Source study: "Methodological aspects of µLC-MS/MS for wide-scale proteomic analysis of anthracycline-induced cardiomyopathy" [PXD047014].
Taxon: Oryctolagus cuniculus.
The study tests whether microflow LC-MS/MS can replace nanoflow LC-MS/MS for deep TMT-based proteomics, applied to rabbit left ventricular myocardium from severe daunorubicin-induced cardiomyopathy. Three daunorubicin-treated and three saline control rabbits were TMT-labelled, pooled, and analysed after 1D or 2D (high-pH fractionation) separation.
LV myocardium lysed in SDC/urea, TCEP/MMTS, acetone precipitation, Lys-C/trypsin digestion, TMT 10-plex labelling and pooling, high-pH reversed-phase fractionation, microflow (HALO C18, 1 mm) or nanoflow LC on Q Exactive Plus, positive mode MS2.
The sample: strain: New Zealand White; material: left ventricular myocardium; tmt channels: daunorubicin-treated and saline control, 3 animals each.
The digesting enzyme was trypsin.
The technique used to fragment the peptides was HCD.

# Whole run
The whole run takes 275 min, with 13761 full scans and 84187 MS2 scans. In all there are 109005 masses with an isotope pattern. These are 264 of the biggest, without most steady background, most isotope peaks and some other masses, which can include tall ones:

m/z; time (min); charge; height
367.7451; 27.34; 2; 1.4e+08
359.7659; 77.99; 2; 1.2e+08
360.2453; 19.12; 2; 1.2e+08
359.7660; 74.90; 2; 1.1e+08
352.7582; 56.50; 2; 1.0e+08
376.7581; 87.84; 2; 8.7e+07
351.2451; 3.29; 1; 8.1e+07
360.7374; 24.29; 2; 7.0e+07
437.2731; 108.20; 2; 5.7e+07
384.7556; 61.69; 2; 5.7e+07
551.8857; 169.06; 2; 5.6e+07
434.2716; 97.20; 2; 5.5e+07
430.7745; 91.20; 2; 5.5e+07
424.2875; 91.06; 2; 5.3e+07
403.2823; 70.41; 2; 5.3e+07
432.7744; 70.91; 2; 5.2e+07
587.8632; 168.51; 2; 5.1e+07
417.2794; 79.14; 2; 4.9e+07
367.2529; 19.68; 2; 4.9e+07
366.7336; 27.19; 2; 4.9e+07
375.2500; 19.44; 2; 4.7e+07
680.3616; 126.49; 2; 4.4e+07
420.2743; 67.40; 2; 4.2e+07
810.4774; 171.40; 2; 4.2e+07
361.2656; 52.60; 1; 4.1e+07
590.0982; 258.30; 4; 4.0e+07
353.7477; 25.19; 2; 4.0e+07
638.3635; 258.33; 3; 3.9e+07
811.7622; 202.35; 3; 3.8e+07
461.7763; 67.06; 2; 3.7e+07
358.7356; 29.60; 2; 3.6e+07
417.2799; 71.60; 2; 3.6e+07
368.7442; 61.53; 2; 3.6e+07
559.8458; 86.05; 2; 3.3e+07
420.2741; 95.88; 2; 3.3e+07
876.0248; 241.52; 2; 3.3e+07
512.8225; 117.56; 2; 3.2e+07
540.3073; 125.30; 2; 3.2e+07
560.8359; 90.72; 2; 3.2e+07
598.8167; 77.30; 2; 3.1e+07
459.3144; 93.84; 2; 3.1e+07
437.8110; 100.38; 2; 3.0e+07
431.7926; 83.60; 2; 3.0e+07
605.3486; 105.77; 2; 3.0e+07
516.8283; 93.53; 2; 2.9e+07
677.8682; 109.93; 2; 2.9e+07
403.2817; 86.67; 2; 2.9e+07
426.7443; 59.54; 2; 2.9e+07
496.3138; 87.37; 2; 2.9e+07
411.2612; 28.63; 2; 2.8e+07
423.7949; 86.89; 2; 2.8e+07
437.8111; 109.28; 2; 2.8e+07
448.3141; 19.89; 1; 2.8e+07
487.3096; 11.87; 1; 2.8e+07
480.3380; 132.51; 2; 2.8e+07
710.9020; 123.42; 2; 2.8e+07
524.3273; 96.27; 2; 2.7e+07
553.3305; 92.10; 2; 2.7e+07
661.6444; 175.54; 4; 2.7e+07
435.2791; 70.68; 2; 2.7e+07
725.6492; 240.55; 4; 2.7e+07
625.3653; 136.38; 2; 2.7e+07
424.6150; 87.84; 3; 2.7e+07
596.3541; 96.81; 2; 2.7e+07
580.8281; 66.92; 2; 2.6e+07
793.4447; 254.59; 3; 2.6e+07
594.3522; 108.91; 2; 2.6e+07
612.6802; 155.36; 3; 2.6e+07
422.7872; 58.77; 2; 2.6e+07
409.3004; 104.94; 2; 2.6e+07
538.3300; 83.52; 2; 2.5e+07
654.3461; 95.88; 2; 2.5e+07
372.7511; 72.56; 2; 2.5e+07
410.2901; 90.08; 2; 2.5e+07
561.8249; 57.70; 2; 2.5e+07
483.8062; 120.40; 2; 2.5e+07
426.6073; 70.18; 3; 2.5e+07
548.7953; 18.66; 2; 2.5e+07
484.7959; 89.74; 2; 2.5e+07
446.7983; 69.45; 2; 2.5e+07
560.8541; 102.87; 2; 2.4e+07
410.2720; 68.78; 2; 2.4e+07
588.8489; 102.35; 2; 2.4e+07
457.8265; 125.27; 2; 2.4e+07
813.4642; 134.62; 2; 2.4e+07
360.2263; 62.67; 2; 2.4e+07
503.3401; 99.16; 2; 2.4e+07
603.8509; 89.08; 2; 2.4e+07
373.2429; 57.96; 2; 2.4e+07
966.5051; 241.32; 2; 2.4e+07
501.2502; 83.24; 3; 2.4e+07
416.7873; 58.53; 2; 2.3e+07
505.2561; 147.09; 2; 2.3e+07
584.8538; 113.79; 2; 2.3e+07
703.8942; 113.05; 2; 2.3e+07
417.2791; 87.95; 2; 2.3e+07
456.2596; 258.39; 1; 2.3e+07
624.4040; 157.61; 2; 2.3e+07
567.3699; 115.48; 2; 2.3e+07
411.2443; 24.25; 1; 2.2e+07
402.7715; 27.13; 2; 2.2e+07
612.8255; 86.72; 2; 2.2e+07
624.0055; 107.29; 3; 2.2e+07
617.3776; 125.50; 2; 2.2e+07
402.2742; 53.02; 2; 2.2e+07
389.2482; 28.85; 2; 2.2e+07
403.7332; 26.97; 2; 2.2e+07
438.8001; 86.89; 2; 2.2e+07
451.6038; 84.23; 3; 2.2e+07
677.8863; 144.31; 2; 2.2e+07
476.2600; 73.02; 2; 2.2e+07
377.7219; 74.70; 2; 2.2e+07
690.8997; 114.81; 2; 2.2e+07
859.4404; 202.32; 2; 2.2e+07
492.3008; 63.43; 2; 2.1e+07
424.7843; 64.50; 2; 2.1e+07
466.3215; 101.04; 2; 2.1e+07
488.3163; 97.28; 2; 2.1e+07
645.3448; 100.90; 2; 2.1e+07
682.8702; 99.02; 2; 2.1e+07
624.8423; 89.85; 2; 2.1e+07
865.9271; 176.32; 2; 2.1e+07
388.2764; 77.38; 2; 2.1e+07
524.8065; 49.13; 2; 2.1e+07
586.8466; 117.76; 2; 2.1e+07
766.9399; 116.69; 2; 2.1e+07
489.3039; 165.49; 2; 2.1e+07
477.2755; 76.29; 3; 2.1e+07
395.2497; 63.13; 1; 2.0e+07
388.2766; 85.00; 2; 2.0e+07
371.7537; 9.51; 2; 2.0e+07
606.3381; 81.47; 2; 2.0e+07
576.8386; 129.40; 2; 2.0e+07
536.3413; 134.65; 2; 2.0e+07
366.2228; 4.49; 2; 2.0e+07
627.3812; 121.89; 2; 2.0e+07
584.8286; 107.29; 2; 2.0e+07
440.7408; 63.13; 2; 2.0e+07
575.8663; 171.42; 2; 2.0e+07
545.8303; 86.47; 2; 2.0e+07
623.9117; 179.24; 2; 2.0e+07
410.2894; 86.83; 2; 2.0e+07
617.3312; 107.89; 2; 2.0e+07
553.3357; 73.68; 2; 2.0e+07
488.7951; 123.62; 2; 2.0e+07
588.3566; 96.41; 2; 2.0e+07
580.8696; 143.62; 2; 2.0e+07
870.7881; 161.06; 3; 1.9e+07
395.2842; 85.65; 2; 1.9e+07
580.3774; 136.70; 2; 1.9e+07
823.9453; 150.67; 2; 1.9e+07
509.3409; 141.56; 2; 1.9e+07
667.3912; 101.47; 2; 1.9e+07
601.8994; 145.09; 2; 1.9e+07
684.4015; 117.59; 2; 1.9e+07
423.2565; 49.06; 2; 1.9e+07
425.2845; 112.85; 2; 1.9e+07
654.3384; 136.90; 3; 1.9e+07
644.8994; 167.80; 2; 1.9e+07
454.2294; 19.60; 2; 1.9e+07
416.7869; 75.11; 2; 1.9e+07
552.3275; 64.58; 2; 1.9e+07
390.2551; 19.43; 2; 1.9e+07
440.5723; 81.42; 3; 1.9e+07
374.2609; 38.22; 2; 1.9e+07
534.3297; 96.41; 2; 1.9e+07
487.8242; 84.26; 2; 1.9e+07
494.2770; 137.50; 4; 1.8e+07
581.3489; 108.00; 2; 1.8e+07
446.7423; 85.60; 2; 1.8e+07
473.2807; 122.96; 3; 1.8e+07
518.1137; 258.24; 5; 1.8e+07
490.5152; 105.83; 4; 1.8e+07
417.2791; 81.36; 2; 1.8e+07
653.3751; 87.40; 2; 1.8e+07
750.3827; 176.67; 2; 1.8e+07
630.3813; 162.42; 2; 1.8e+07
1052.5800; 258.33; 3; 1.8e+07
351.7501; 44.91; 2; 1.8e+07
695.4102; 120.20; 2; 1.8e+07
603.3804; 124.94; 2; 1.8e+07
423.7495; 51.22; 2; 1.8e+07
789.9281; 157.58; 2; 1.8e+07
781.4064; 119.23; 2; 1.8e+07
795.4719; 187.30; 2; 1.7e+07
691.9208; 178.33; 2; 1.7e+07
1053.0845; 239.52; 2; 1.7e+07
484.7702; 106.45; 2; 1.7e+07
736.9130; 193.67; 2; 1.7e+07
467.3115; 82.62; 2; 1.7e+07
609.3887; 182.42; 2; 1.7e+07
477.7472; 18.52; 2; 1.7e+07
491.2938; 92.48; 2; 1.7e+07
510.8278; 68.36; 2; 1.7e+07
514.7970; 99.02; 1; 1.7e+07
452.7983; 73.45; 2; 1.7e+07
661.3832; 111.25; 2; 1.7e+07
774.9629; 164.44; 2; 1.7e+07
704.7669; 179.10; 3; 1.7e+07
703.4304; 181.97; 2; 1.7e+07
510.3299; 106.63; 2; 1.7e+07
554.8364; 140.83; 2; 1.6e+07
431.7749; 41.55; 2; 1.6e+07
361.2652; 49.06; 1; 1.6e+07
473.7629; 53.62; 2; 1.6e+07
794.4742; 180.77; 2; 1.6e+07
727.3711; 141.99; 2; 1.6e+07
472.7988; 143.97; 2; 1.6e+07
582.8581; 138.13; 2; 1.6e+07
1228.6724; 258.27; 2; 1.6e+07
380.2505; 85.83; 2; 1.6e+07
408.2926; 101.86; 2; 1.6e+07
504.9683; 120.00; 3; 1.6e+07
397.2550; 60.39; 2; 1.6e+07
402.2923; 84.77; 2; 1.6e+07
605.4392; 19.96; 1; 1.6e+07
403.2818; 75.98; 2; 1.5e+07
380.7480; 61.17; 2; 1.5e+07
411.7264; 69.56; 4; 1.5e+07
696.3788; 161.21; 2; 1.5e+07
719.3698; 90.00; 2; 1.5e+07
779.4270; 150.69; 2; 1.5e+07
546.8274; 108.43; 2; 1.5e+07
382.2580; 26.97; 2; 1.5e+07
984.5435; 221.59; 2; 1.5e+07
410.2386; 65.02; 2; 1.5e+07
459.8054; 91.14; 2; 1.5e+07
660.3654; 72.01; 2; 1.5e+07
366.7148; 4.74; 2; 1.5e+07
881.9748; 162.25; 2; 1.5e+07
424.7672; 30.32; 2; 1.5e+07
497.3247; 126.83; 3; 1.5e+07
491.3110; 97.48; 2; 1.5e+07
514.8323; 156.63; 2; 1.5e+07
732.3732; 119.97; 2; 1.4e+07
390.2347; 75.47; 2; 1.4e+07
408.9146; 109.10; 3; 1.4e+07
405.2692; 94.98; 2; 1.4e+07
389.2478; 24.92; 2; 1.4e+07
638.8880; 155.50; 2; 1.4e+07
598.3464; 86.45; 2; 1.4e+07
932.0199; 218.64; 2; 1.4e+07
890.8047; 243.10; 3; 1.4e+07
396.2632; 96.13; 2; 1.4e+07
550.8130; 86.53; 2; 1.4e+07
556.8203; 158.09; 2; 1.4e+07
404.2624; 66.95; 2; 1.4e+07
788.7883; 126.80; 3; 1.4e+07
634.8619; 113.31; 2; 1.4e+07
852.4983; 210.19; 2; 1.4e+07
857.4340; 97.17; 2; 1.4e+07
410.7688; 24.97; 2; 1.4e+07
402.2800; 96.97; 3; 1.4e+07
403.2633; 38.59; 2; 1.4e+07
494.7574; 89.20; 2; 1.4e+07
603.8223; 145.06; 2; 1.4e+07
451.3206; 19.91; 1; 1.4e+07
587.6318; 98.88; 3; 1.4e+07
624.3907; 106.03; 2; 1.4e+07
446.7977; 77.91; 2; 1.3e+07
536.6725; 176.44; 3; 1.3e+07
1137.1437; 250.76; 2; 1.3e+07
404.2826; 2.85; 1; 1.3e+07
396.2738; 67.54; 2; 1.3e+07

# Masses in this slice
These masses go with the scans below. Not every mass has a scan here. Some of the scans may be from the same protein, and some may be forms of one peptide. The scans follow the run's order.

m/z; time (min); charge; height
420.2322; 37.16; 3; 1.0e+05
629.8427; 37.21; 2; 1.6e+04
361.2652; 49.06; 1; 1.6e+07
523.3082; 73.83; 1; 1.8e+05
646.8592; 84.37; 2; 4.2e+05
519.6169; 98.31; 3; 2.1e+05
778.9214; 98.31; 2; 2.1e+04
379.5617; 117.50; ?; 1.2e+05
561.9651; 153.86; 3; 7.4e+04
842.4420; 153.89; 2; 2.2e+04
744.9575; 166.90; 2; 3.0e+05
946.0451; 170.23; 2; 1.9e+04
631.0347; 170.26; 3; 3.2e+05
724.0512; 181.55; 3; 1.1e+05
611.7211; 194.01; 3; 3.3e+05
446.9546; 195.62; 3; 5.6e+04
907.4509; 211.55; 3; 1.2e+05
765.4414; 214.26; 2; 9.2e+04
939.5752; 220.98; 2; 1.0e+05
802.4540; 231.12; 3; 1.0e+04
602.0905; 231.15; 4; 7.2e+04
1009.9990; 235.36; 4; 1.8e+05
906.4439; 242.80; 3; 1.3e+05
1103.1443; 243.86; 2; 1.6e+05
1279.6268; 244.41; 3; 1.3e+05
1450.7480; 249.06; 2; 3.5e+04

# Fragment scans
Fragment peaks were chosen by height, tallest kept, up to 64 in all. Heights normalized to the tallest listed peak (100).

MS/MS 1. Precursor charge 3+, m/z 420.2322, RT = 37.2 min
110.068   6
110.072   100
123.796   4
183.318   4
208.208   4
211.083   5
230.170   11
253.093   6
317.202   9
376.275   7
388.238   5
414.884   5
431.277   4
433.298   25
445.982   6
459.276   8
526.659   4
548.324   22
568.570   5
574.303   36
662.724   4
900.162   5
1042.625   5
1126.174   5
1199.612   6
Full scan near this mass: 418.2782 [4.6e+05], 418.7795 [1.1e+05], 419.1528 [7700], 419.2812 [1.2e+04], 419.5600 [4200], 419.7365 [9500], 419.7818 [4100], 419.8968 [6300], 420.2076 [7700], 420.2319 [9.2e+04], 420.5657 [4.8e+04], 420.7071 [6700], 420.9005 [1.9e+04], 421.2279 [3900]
First choice: [TMT6plex]-SAADHDGK[TMT6plex]
Estimated confidence: high, 99%
Protein: Protein disulfide-isomerase (P4HB, P21195)
Fragment annotation:
m/z 110.072: Imm-H
m/z 230.170: whole tag
m/z 253.093: internal DH
m/z 317.202: b1
m/z 376.275: y1
m/z 388.238: b2
m/z 431.277: a3
m/z 433.298: y2
m/z 459.276: b3
m/z 548.324: y3
m/z 574.303: b4

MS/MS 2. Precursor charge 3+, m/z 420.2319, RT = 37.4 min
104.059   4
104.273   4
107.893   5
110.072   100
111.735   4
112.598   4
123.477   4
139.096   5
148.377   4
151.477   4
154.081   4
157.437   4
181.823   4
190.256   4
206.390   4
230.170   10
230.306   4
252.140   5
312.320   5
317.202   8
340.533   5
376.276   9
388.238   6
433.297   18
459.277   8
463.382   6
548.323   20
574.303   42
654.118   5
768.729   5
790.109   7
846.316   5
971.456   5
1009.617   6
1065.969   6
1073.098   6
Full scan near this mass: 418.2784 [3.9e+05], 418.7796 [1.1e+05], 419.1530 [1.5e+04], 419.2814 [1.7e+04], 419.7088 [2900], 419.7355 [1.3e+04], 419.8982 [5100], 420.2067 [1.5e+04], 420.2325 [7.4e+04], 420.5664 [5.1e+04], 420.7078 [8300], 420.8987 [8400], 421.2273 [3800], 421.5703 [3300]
The same precursor as scan 1 and at about the same time. Recurring here: that scan's b1, b2, b3, b4, y1, y2 and y3.
First choice: [TMT6plex]-SAADHDGK[TMT6plex]
Estimated confidence: high, 99%
Protein: Protein disulfide-isomerase (P4HB, P21195)
Fragment annotation:
m/z 110.072: Imm-H
m/z 230.170: whole tag
m/z 317.202: b1
m/z 376.276: y1
m/z 388.238: b2
m/z 433.297: y2
m/z 459.277: b3
m/z 548.323: y3
m/z 574.303: b4

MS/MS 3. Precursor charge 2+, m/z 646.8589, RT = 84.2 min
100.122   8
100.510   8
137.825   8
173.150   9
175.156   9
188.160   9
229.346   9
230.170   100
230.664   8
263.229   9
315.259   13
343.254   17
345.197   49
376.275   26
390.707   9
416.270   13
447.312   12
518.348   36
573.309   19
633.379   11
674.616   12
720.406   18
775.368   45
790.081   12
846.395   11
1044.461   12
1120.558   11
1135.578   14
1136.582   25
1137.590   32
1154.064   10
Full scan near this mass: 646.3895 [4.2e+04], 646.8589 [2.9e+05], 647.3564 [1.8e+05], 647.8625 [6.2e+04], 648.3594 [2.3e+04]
First choice: [TMT6plex]-DVESDAAK[TMT6plex]
Estimated confidence: high, 99%
Protein: Protein disulfide-isomerase (P4HB, P21195)
Fragment annotation:
m/z 230.170: whole tag
m/z 345.197: b1
m/z 376.275: y1
m/z 416.270: a2
m/z 447.312: y2
m/z 518.348: y3
m/z 573.309: b3
m/z 633.379: y4
m/z 720.406: y5
m/z 775.368: b5
m/z 846.395: b6

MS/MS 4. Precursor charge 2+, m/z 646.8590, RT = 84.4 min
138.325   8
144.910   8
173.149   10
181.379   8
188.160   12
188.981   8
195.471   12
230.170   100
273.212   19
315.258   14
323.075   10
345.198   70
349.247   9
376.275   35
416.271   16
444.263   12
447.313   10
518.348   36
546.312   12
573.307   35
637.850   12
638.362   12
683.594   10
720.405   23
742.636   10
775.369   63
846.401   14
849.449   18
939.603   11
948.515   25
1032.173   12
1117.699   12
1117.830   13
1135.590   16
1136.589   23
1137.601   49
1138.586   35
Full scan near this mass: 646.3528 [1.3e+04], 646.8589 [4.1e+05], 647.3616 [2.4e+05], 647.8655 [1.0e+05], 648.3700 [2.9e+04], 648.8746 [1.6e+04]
The same precursor as scan 3 and at about the same time. Shared peaks include scan 3's b1, b3, b5, b6, y1, y2, y3 and y5.
First choice: [TMT6plex]-DVESDAAK[TMT6plex]
Estimated confidence: high, 99%
Protein: Protein disulfide-isomerase (P4HB, P21195)
Fragment annotation:
m/z 230.170: whole tag
m/z 345.198: b1
m/z 376.275: y1
m/z 416.271: a2
m/z 444.263: b2
m/z 447.313: y2
m/z 518.348: y3
m/z 573.307: b3
m/z 637.850: p-H2O(2+)
m/z 720.405: y5
m/z 775.369: b5
m/z 846.401: b6
m/z 849.449: y6
m/z 948.515: y7

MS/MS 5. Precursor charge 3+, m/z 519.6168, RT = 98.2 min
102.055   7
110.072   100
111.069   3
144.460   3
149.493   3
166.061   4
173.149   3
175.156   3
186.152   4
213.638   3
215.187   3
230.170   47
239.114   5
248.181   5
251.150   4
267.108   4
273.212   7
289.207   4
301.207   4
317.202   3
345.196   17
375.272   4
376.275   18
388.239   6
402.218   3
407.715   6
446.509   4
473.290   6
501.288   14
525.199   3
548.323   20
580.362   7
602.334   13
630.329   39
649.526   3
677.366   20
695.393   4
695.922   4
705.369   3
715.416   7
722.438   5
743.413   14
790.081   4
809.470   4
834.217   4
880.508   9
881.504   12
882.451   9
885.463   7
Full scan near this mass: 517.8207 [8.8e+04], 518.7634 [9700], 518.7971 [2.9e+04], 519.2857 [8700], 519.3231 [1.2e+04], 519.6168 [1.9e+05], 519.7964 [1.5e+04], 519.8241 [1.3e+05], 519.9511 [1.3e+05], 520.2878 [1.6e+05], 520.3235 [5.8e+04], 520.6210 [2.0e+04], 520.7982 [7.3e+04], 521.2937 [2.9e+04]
First choice: [TMT6plex]-DGVEIHEGDK[TMT6plex]
Estimated confidence: high, 99%
Protein: Titin (Q28633)
Fragment annotation:
m/z 102.055: Imm-E
m/z 110.072: Imm-H
m/z 230.170: whole tag
m/z 239.114: internal HE-CO
m/z 251.150: internal IH
m/z 267.108: internal HE
m/z 317.202: a1
m/z 345.196: b1
m/z 376.275: y1
m/z 402.218: b2
m/z 407.715: y5(2+)
m/z 473.290: a3
m/z 501.288: b3
m/z 548.323: y3
m/z 602.334: a4
m/z 630.329: b4
m/z 677.366: y4
m/z 715.416: a5
m/z 743.413: b5

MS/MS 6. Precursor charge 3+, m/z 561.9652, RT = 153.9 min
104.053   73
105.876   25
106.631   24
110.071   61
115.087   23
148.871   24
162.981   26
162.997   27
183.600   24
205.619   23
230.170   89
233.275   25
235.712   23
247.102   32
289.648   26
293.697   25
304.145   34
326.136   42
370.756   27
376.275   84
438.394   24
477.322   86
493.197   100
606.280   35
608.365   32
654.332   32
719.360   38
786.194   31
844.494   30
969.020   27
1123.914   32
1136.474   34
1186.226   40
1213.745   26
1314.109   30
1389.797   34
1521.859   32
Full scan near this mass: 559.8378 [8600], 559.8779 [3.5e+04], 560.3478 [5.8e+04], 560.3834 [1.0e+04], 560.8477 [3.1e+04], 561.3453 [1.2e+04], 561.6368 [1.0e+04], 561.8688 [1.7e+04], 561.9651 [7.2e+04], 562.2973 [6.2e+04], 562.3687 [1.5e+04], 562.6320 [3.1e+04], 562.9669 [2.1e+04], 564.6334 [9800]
First choice: HSHMLLIEDMTK[TMT6plex]
Estimated confidence: high, 99%
Protein: Titin (Q28633)
Fragment annotation:
m/z 104.053: Imm-M
m/z 110.071: Imm-H
m/z 230.170: whole tag
m/z 247.102: b4(2+)
m/z 376.275: y1
m/z 477.322: y2
m/z 493.197: b4
m/z 606.280: b5
m/z 608.365: y3
m/z 719.360: b6

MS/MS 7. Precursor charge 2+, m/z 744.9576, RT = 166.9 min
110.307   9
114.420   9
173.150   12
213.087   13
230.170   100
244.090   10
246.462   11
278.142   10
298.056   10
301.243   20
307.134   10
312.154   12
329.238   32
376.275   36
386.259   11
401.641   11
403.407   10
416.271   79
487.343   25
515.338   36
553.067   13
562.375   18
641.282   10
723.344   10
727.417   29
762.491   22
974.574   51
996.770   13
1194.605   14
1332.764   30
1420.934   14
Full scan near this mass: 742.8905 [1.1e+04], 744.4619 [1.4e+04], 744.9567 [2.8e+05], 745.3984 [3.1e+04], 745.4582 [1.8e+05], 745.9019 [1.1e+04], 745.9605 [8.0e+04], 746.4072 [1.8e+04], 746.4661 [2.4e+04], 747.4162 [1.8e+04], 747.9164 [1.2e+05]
First choice: [TMT6plex]-VSVPDVTSVK[TMT6plex]
Estimated confidence: high, 99%
Protein: Titin (Q28633)
Fragment annotation:
m/z 213.087: internal PD
m/z 230.170: whole tag
m/z 301.243: a1
m/z 312.154: internal VPD
m/z 329.238: b1
m/z 376.275: y1
m/z 416.271: b2
m/z 487.343: a3
m/z 515.338: b3
m/z 562.375: y3
m/z 727.417: b5
m/z 762.491: y5
m/z 974.574: y7

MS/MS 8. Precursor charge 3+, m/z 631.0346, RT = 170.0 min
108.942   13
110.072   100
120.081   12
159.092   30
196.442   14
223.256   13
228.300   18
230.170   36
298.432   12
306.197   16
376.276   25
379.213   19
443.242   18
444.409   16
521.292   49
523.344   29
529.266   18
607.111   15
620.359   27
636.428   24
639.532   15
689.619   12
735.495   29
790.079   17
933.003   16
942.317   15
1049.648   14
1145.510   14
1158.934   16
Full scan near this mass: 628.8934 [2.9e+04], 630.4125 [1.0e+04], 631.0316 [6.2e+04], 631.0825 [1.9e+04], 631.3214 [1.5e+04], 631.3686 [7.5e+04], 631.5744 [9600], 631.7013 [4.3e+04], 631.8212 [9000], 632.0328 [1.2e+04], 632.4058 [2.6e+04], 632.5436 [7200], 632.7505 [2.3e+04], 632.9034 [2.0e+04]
First choice: [TMT6plex]-YQVHQDGVVLFK[TMT6plex]
Estimated confidence: high, 99%
Protein: Protein disulfide-isomerase (P4HB, P21195)
Fragment annotation:
m/z 110.072: Imm-H
m/z 120.081: Imm-F
m/z 230.170: whole tag
m/z 376.276: y1
m/z 379.213: b4(2+)
m/z 443.242: b5(2+)
m/z 521.292: b2
m/z 523.344: y2
m/z 529.266: b7(2+)
m/z 620.359: b3
m/z 636.428: y3
m/z 735.495: y4

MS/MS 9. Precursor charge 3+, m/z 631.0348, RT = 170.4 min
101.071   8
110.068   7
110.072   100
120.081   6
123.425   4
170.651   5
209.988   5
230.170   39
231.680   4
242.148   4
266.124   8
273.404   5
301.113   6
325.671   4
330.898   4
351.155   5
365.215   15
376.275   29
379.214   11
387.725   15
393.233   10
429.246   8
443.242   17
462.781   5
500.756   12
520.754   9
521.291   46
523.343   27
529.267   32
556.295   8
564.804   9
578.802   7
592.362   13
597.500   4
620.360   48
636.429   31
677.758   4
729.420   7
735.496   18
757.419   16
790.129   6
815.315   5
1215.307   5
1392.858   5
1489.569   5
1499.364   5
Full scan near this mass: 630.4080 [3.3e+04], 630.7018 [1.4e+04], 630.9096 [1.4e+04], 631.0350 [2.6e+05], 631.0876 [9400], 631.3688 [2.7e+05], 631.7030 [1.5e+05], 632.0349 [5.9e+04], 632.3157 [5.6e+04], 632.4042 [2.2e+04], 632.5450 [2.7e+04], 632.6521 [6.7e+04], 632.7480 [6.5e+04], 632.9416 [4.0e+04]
Same precursor as scan 8 and at about the same time. Recurring here: that scan's b3, b4(2+), b5(2+), b7(2+), y1, y2, y3 and y4.
First choice: [TMT6plex]-YQVHQDGVVLFK[TMT6plex]
Estimated confidence: high, 99%
Protein: Protein disulfide-isomerase (P4HB, P21195)
Fragment annotation:
m/z 101.071: Imm-Q
m/z 110.072: Imm-H
m/z 120.081: Imm-F
m/z 230.170: whole tag
m/z 266.124: internal HQ
m/z 301.113: internal QDG
m/z 376.275: y1
m/z 379.214: b4(2+)
m/z 393.233: b1
m/z 443.242: b5(2+)
m/z 500.756: b6(2+)
m/z 520.754: b7-NH3(2+)
m/z 521.291: b2
m/z 523.343: y2
m/z 529.267: b7(2+)
m/z 578.802: b8(2+)
m/z 592.362: a3
m/z 620.360: b3
m/z 636.429: y3
m/z 729.420: a4
m/z 735.496: y4
m/z 757.419: b4

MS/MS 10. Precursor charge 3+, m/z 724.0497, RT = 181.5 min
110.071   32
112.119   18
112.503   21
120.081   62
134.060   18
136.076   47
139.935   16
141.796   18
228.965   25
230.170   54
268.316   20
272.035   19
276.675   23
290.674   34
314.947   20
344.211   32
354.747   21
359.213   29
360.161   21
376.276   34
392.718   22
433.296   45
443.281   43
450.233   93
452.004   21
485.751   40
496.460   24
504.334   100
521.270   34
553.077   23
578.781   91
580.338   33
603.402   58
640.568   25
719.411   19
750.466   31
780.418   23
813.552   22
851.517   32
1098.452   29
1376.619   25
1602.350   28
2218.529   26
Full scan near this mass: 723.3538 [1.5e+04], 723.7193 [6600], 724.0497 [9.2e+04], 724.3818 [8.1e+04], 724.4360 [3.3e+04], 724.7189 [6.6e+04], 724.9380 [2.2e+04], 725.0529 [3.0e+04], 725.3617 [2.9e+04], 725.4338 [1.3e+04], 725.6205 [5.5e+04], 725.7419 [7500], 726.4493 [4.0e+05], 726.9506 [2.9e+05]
First choice: [TMT6plex]-NVHFGDAADYTFVAGK[TMT6plex]
Estimated confidence: high, 99%
Protein: Titin (Q28633)
Fragment annotation:
m/z 110.071: Imm-H
m/z 120.081: Imm-F
m/z 136.076: Imm-Y
m/z 230.170: whole tag
m/z 290.674: b3(2+)
m/z 344.211: b1
m/z 376.276: y1
m/z 392.718: b5(2+)
m/z 433.296: y2
m/z 443.281: b2
m/z 450.233: b6(2+)
m/z 485.751: b7(2+)
m/z 504.334: y3
m/z 521.270: b8(2+)
m/z 578.781: b9(2+)
m/z 580.338: b3
m/z 603.402: y4
m/z 750.466: y5
m/z 851.517: y6

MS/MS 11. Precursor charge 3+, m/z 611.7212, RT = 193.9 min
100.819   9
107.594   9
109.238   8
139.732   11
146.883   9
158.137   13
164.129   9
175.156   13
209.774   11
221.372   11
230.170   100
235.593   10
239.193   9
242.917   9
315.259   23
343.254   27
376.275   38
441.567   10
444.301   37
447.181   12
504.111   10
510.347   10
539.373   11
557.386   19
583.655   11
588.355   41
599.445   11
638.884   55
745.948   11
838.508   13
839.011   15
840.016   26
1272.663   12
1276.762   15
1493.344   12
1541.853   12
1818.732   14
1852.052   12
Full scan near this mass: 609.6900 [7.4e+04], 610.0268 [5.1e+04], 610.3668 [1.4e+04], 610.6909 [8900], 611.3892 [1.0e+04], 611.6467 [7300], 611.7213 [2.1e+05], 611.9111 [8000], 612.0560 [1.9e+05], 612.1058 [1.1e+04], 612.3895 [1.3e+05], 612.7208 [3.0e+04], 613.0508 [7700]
First choice: [TMT6plex]-ITIPSFK[TMT6plex]PDK[TMT6plex]
Estimated confidence: fairly high, 85%
Protein: Titin (Q28633)
Fragment annotation:
m/z 230.170: whole tag
m/z 315.259: a1
m/z 343.254: b1
m/z 376.275: y1
m/z 444.301: b2
m/z 539.373: b3-H2O
m/z 557.386: b3
m/z 588.355: y3
m/z 638.884: y7(2+)
m/z 745.948: y9(2+)
m/z 1276.762: y7

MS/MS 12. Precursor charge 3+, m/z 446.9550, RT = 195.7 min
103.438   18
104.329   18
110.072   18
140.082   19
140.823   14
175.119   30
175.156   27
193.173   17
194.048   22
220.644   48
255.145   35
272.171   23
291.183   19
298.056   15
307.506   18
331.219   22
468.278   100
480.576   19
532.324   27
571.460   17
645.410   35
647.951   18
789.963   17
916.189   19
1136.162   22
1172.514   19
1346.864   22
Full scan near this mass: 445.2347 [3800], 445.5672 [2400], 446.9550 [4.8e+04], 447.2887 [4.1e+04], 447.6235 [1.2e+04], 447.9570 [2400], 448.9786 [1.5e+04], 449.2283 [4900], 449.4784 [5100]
First choice: [TMT6plex]-THILLFLPR
Estimated confidence: high, 99%
Protein: Protein disulfide-isomerase (P4HB, P21195)
Fragment annotation:
m/z 110.072: Imm-H
m/z 175.119: y1
m/z 255.145: y2-NH3
m/z 272.171: y2
m/z 291.183: b3(2+)
m/z 331.219: b1
m/z 468.278: b2
m/z 532.324: y4
m/z 645.410: y5

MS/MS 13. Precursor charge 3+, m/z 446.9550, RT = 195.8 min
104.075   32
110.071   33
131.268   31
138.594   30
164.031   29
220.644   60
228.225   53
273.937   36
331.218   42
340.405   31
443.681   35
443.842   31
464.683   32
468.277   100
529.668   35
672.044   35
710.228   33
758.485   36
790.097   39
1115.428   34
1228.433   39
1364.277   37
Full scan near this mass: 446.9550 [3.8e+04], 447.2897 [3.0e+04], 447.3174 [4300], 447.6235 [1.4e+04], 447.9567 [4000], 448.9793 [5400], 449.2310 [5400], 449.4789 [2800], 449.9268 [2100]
First choice: [TMT6plex]-THILLFLPR
Estimated confidence: fairly high, 90%
Protein: Protein disulfide-isomerase (P4HB, P21195)
Fragment annotation:
m/z 110.071: Imm-H
m/z 331.218: b1
m/z 468.277: b2
m/z 758.485: y6

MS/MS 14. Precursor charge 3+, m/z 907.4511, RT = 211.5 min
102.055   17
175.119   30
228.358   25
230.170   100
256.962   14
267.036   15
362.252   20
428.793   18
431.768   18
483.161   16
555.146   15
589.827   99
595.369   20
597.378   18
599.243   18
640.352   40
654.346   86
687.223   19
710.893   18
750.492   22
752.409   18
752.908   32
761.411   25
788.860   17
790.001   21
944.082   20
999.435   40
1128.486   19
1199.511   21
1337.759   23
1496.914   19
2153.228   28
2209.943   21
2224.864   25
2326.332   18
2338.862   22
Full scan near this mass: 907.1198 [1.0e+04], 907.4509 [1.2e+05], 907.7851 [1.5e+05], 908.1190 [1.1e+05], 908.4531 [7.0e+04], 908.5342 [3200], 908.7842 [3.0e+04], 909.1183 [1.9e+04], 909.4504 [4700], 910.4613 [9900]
First choice: [TMT6plex]-YK[TMT6plex]PESDELTAEGITEFC[Methylthio]QR
Estimated confidence: high, 99%
Protein: Protein disulfide-isomerase (P4HB, P21195)
Fragment annotation:
m/z 102.055: Imm-E
m/z 175.119: y1
m/z 230.170: whole tag
m/z 589.827: b6(2+)
m/z 599.243: y4
m/z 654.346: b7(2+)
m/z 710.893: b8(2+)
m/z 750.492: b2
m/z 752.409: b9-H2O(2+)
m/z 752.908: b9-NH3(2+)
m/z 761.411: b9(2+)
m/z 999.435: y8
m/z 1128.486: y9
m/z 1199.511: y10

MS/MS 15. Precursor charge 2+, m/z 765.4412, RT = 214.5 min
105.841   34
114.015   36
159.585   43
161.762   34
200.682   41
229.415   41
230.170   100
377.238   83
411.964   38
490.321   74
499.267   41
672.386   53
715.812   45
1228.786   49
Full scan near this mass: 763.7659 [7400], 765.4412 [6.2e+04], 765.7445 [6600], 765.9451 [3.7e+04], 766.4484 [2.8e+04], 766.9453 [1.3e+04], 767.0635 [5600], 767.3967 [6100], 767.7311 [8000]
First choice: [TMT6plex]-FLVGPDGVPIMR
Estimated confidence: fairly high, 90%
Protein: Glutathione peroxidase (GPX3, A0A5F9D3E9)
Fragment annotation:
m/z 230.170: whole tag
m/z 377.238: b1
m/z 490.321: b2
m/z 499.267: y4-NH3
m/z 672.386: y6

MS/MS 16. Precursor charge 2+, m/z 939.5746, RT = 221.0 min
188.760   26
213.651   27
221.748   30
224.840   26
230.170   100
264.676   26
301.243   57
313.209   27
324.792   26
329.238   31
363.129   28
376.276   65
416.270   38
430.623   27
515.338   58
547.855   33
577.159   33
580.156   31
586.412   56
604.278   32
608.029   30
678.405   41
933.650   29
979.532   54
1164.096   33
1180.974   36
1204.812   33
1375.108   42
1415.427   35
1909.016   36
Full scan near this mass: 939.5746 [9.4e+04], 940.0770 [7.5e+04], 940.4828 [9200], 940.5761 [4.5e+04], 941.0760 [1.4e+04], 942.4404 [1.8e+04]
First choice: [TMT6plex]-VSVYSVDVITPLK[TMT6plex]
Estimated confidence: high, 99%
Protein: Titin (Q28633)
Fragment annotation:
m/z 230.170: whole tag
m/z 301.243: a1
m/z 329.238: b1
m/z 376.276: y1
m/z 416.270: b2
m/z 515.338: b3
m/z 586.412: y3
m/z 678.405: b4
m/z 979.532: b7

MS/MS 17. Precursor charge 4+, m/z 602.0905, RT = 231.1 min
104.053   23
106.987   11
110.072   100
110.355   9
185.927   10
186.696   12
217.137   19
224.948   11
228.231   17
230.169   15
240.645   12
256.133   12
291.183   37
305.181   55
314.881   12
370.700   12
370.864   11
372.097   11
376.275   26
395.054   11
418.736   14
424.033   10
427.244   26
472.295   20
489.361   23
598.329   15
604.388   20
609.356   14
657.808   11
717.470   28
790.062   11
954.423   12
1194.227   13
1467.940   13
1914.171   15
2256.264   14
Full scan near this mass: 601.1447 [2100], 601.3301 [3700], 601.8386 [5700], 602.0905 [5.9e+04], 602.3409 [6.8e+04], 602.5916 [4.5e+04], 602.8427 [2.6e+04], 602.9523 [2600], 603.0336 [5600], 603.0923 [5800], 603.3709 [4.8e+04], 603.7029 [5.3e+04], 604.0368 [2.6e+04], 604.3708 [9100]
First choice: [TMT6plex]-ELHMIIMLPDEHIDLK[TMT6plex]
Estimated confidence: high, 99%
Protein: Serpin B6 (SERPINB6, A0A5F9DGV9)
Fragment annotation:
m/z 104.053: Imm-M
m/z 110.072: Imm-H
m/z 230.169: whole tag
m/z 305.181: b3(2+)
m/z 370.700: b4(2+)
m/z 376.275: y1
m/z 427.244: b5(2+)
m/z 472.295: b2
m/z 489.361: y2
m/z 598.329: y8(2+)
m/z 604.388: y3
m/z 609.356: b3
m/z 717.470: y4

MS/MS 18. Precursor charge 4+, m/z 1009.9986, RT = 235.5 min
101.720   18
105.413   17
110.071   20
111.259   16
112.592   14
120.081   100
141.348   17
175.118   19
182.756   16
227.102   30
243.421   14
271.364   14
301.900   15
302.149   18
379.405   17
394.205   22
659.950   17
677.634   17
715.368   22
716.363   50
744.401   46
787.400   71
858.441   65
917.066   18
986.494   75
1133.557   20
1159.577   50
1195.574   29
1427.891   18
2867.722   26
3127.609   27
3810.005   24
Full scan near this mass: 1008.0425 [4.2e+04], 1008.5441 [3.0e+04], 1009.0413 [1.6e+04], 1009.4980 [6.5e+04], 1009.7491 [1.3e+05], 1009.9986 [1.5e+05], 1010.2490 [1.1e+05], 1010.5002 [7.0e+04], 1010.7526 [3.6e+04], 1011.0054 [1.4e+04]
First choice: unidentified

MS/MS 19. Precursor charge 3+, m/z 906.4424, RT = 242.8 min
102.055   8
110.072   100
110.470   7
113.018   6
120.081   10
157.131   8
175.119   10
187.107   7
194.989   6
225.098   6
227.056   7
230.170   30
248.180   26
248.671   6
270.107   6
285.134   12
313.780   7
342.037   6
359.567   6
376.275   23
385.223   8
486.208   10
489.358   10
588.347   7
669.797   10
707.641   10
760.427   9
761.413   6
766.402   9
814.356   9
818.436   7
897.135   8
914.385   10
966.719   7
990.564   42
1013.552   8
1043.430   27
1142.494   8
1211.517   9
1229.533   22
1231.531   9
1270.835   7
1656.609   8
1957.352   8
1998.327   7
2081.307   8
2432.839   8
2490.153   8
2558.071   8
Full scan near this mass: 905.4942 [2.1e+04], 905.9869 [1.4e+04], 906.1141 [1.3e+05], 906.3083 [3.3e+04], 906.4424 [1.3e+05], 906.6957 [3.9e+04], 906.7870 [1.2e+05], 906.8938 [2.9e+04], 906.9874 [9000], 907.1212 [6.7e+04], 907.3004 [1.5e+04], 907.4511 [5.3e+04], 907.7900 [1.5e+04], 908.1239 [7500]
First choice: [TMT6plex]-TASFEC[Methylthio]EVSHFNVPSMWLK[TMT6plex] at M+1
Estimated confidence: low, 50%
Lower-ranked matches: [TMT6plex]-TASFEC[Methylthio]EVSHFN[Deamidated]VPSMWLK[TMT6plex] - very low, 35%
The extra dalton could be deamidation or an isotope peak.
Protein: Titin (Q28633)
Fragment annotation for the leading candidate:
m/z 102.055: Imm-E
m/z 110.072: Imm-H
m/z 120.081: Imm-F
m/z 187.107: internal VS
m/z 225.098: internal SH
m/z 230.170: whole tag
m/z 285.134: internal HF
m/z 376.275: y1
m/z 486.208: internal SHFN
m/z 489.358: y2
m/z 814.356: b12(2+)
m/z 914.385: b6
m/z 990.564: y6
m/z 1043.430: b7
m/z 1142.494: b8
m/z 1211.517: b9-H2O
m/z 1229.533: b9

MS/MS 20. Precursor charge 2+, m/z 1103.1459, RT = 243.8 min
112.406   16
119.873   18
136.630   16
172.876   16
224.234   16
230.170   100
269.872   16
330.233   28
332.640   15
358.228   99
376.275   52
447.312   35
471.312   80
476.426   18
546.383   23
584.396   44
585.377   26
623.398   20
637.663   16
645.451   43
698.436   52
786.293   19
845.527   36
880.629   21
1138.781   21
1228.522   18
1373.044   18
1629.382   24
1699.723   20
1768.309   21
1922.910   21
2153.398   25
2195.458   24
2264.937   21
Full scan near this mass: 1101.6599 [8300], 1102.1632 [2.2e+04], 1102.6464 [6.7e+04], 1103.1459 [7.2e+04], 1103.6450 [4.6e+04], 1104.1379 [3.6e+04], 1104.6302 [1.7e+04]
First choice: [TMT6plex]-QLINFTQELQDVVAK[TMT6plex] at M+1
Estimated confidence: high, 99%
Protein: Titin (Q28633)
Fragment annotation:
m/z 230.170: whole tag
m/z 330.233: a1
m/z 358.228: b1
m/z 376.275: y1
m/z 447.312: y2
m/z 471.312: b2
m/z 546.383: y3
m/z 584.396: b3
m/z 645.451: y4
m/z 698.436: b4

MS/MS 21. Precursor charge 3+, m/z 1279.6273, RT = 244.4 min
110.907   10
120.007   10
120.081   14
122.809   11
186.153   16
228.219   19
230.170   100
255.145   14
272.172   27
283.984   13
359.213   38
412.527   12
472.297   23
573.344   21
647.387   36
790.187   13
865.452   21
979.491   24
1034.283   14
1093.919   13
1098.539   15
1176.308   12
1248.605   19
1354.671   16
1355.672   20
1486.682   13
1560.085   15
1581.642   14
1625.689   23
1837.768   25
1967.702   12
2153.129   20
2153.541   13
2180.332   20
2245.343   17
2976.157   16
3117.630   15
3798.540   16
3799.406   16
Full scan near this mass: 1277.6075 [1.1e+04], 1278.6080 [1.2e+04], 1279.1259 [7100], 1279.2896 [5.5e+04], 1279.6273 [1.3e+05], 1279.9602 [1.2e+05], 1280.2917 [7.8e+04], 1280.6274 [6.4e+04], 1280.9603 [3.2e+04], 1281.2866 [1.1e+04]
First choice: [TMT6plex]-ELTYENFVEWTK[TMT6plex]PDMMDEEEVDVYLPR at M+1
Estimated confidence: fairly high, 90%
Protein: Serpin B6 (SERPINB6, A0A5F9DGV9)
Fragment annotation:
m/z 120.081: Imm-F
m/z 230.170: whole tag
m/z 255.145: y2-NH3
m/z 272.172: y2
m/z 359.213: b1
m/z 472.297: b2
m/z 573.344: b3
m/z 647.387: y5
m/z 865.452: b5
m/z 979.491: b6
m/z 1248.605: y10
m/z 1354.671: b9
m/z 1355.672: b9 iso1

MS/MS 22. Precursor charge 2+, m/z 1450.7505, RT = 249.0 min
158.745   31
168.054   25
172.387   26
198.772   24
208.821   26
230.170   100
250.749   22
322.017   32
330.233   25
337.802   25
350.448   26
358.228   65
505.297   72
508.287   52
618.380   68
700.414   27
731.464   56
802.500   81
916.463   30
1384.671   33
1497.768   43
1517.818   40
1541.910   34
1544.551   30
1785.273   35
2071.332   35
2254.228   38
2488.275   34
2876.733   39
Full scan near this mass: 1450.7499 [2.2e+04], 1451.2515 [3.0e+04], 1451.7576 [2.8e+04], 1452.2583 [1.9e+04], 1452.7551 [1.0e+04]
First choice: [TMT6plex]-QFLLAAEATDDIPFGLTASSDVFSR
Estimated confidence: fairly high, 90%
Protein: Protein disulfide-isomerase (P4HB, P21195)
Fragment annotation:
m/z 230.170: whole tag
m/z 330.233: a1
m/z 358.228: b1
m/z 505.297: b2
m/z 508.287: y4
m/z 618.380: b3
m/z 731.464: b4
m/z 802.500: b5

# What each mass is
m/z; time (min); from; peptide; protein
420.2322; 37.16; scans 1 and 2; [TMT6plex]-SAADHDGK[TMT6plex]; P4HB
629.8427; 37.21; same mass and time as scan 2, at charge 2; [TMT6plex]-SAADHDGK[TMT6plex]; P4HB
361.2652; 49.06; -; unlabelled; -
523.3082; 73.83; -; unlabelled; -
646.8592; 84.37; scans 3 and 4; [TMT6plex]-DVESDAAK[TMT6plex]; P4HB
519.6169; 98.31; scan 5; [TMT6plex]-DGVEIHEGDK[TMT6plex]; Titin (Q28633)
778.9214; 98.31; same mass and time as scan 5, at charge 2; [TMT6plex]-DGVEIHEGDK[TMT6plex]; Titin (Q28633)
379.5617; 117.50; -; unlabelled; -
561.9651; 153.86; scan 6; HSHMLLIEDMTK[TMT6plex]; Titin (Q28633)
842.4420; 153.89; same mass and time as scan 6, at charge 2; HSHMLLIEDMTK[TMT6plex]; Titin (Q28633)
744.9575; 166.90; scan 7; [TMT6plex]-VSVPDVTSVK[TMT6plex]; Titin (Q28633)
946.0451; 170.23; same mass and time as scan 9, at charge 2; [TMT6plex]-YQVHQDGVVLFK[TMT6plex]; P4HB
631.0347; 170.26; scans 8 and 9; [TMT6plex]-YQVHQDGVVLFK[TMT6plex]; P4HB
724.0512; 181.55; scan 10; [TMT6plex]-NVHFGDAADYTFVAGK[TMT6plex]; Titin (Q28633)
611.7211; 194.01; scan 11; [TMT6plex]-ITIPSFK[TMT6plex]PDK[TMT6plex]; Titin (Q28633)
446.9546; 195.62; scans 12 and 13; [TMT6plex]-THILLFLPR; P4HB
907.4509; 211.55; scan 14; [TMT6plex]-YK[TMT6plex]PESDELTAEGITEFC[Methylthio]QR; P4HB
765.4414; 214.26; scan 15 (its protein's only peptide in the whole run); [TMT6plex]-FLVGPDGVPIMR; GPX3 (rests on one peptide)
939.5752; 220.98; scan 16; [TMT6plex]-VSVYSVDVITPLK[TMT6plex]; Titin (Q28633)
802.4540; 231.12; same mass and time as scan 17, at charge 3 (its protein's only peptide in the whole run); [TMT6plex]-ELHMIIMLPDEHIDLK[TMT6plex]; SERPINB6 (rests on one peptide)
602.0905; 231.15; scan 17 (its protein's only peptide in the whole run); [TMT6plex]-ELHMIIMLPDEHIDLK[TMT6plex]; SERPINB6 (rests on one peptide)
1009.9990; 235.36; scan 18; unlabelled; -
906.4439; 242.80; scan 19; [TMT6plex]-TASFEC[Methylthio]EVSHFNVPSMWLK[TMT6plex] at M+1 (uncertain); Titin (Q28633)
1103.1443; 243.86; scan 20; [TMT6plex]-QLINFTQELQDVVAK[TMT6plex] at M+1; Titin (Q28633)
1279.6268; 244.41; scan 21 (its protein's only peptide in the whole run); [TMT6plex]-ELTYENFVEWTK[TMT6plex]PDMMDEEEVDVYLPR at M+1; SERPINB6 (rests on one peptide)
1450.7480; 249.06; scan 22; [TMT6plex]-QFLLAAEATDDIPFGLTASSDVFSR; P4HB

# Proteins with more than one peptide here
- Scans 1, 2, 3, 4, 8, 9, 12, 13, 14 and 22: 6 peptides of Protein disulfide-isomerase (P4HB, P21195). These scans cover residues 164-208, 256-272 and 328-346 of its 509 residues.
- Scans 5, 6, 7, 10, 11, 16, 19 and 20: 8 peptides of Titin (Q28633). These scans cover residues 786-795, 899-913, 937-946, 1135-1146, 1167-1179, 1195-1204, 1625-1643 and 1756-1771 of its 1802 residues.
- Scans 17 and 21: 2 peptides of Serpin B6 (SERPINB6, A0A5F9DGV9). These scans cover residues 456-471 and 476-502 of its 606 residues.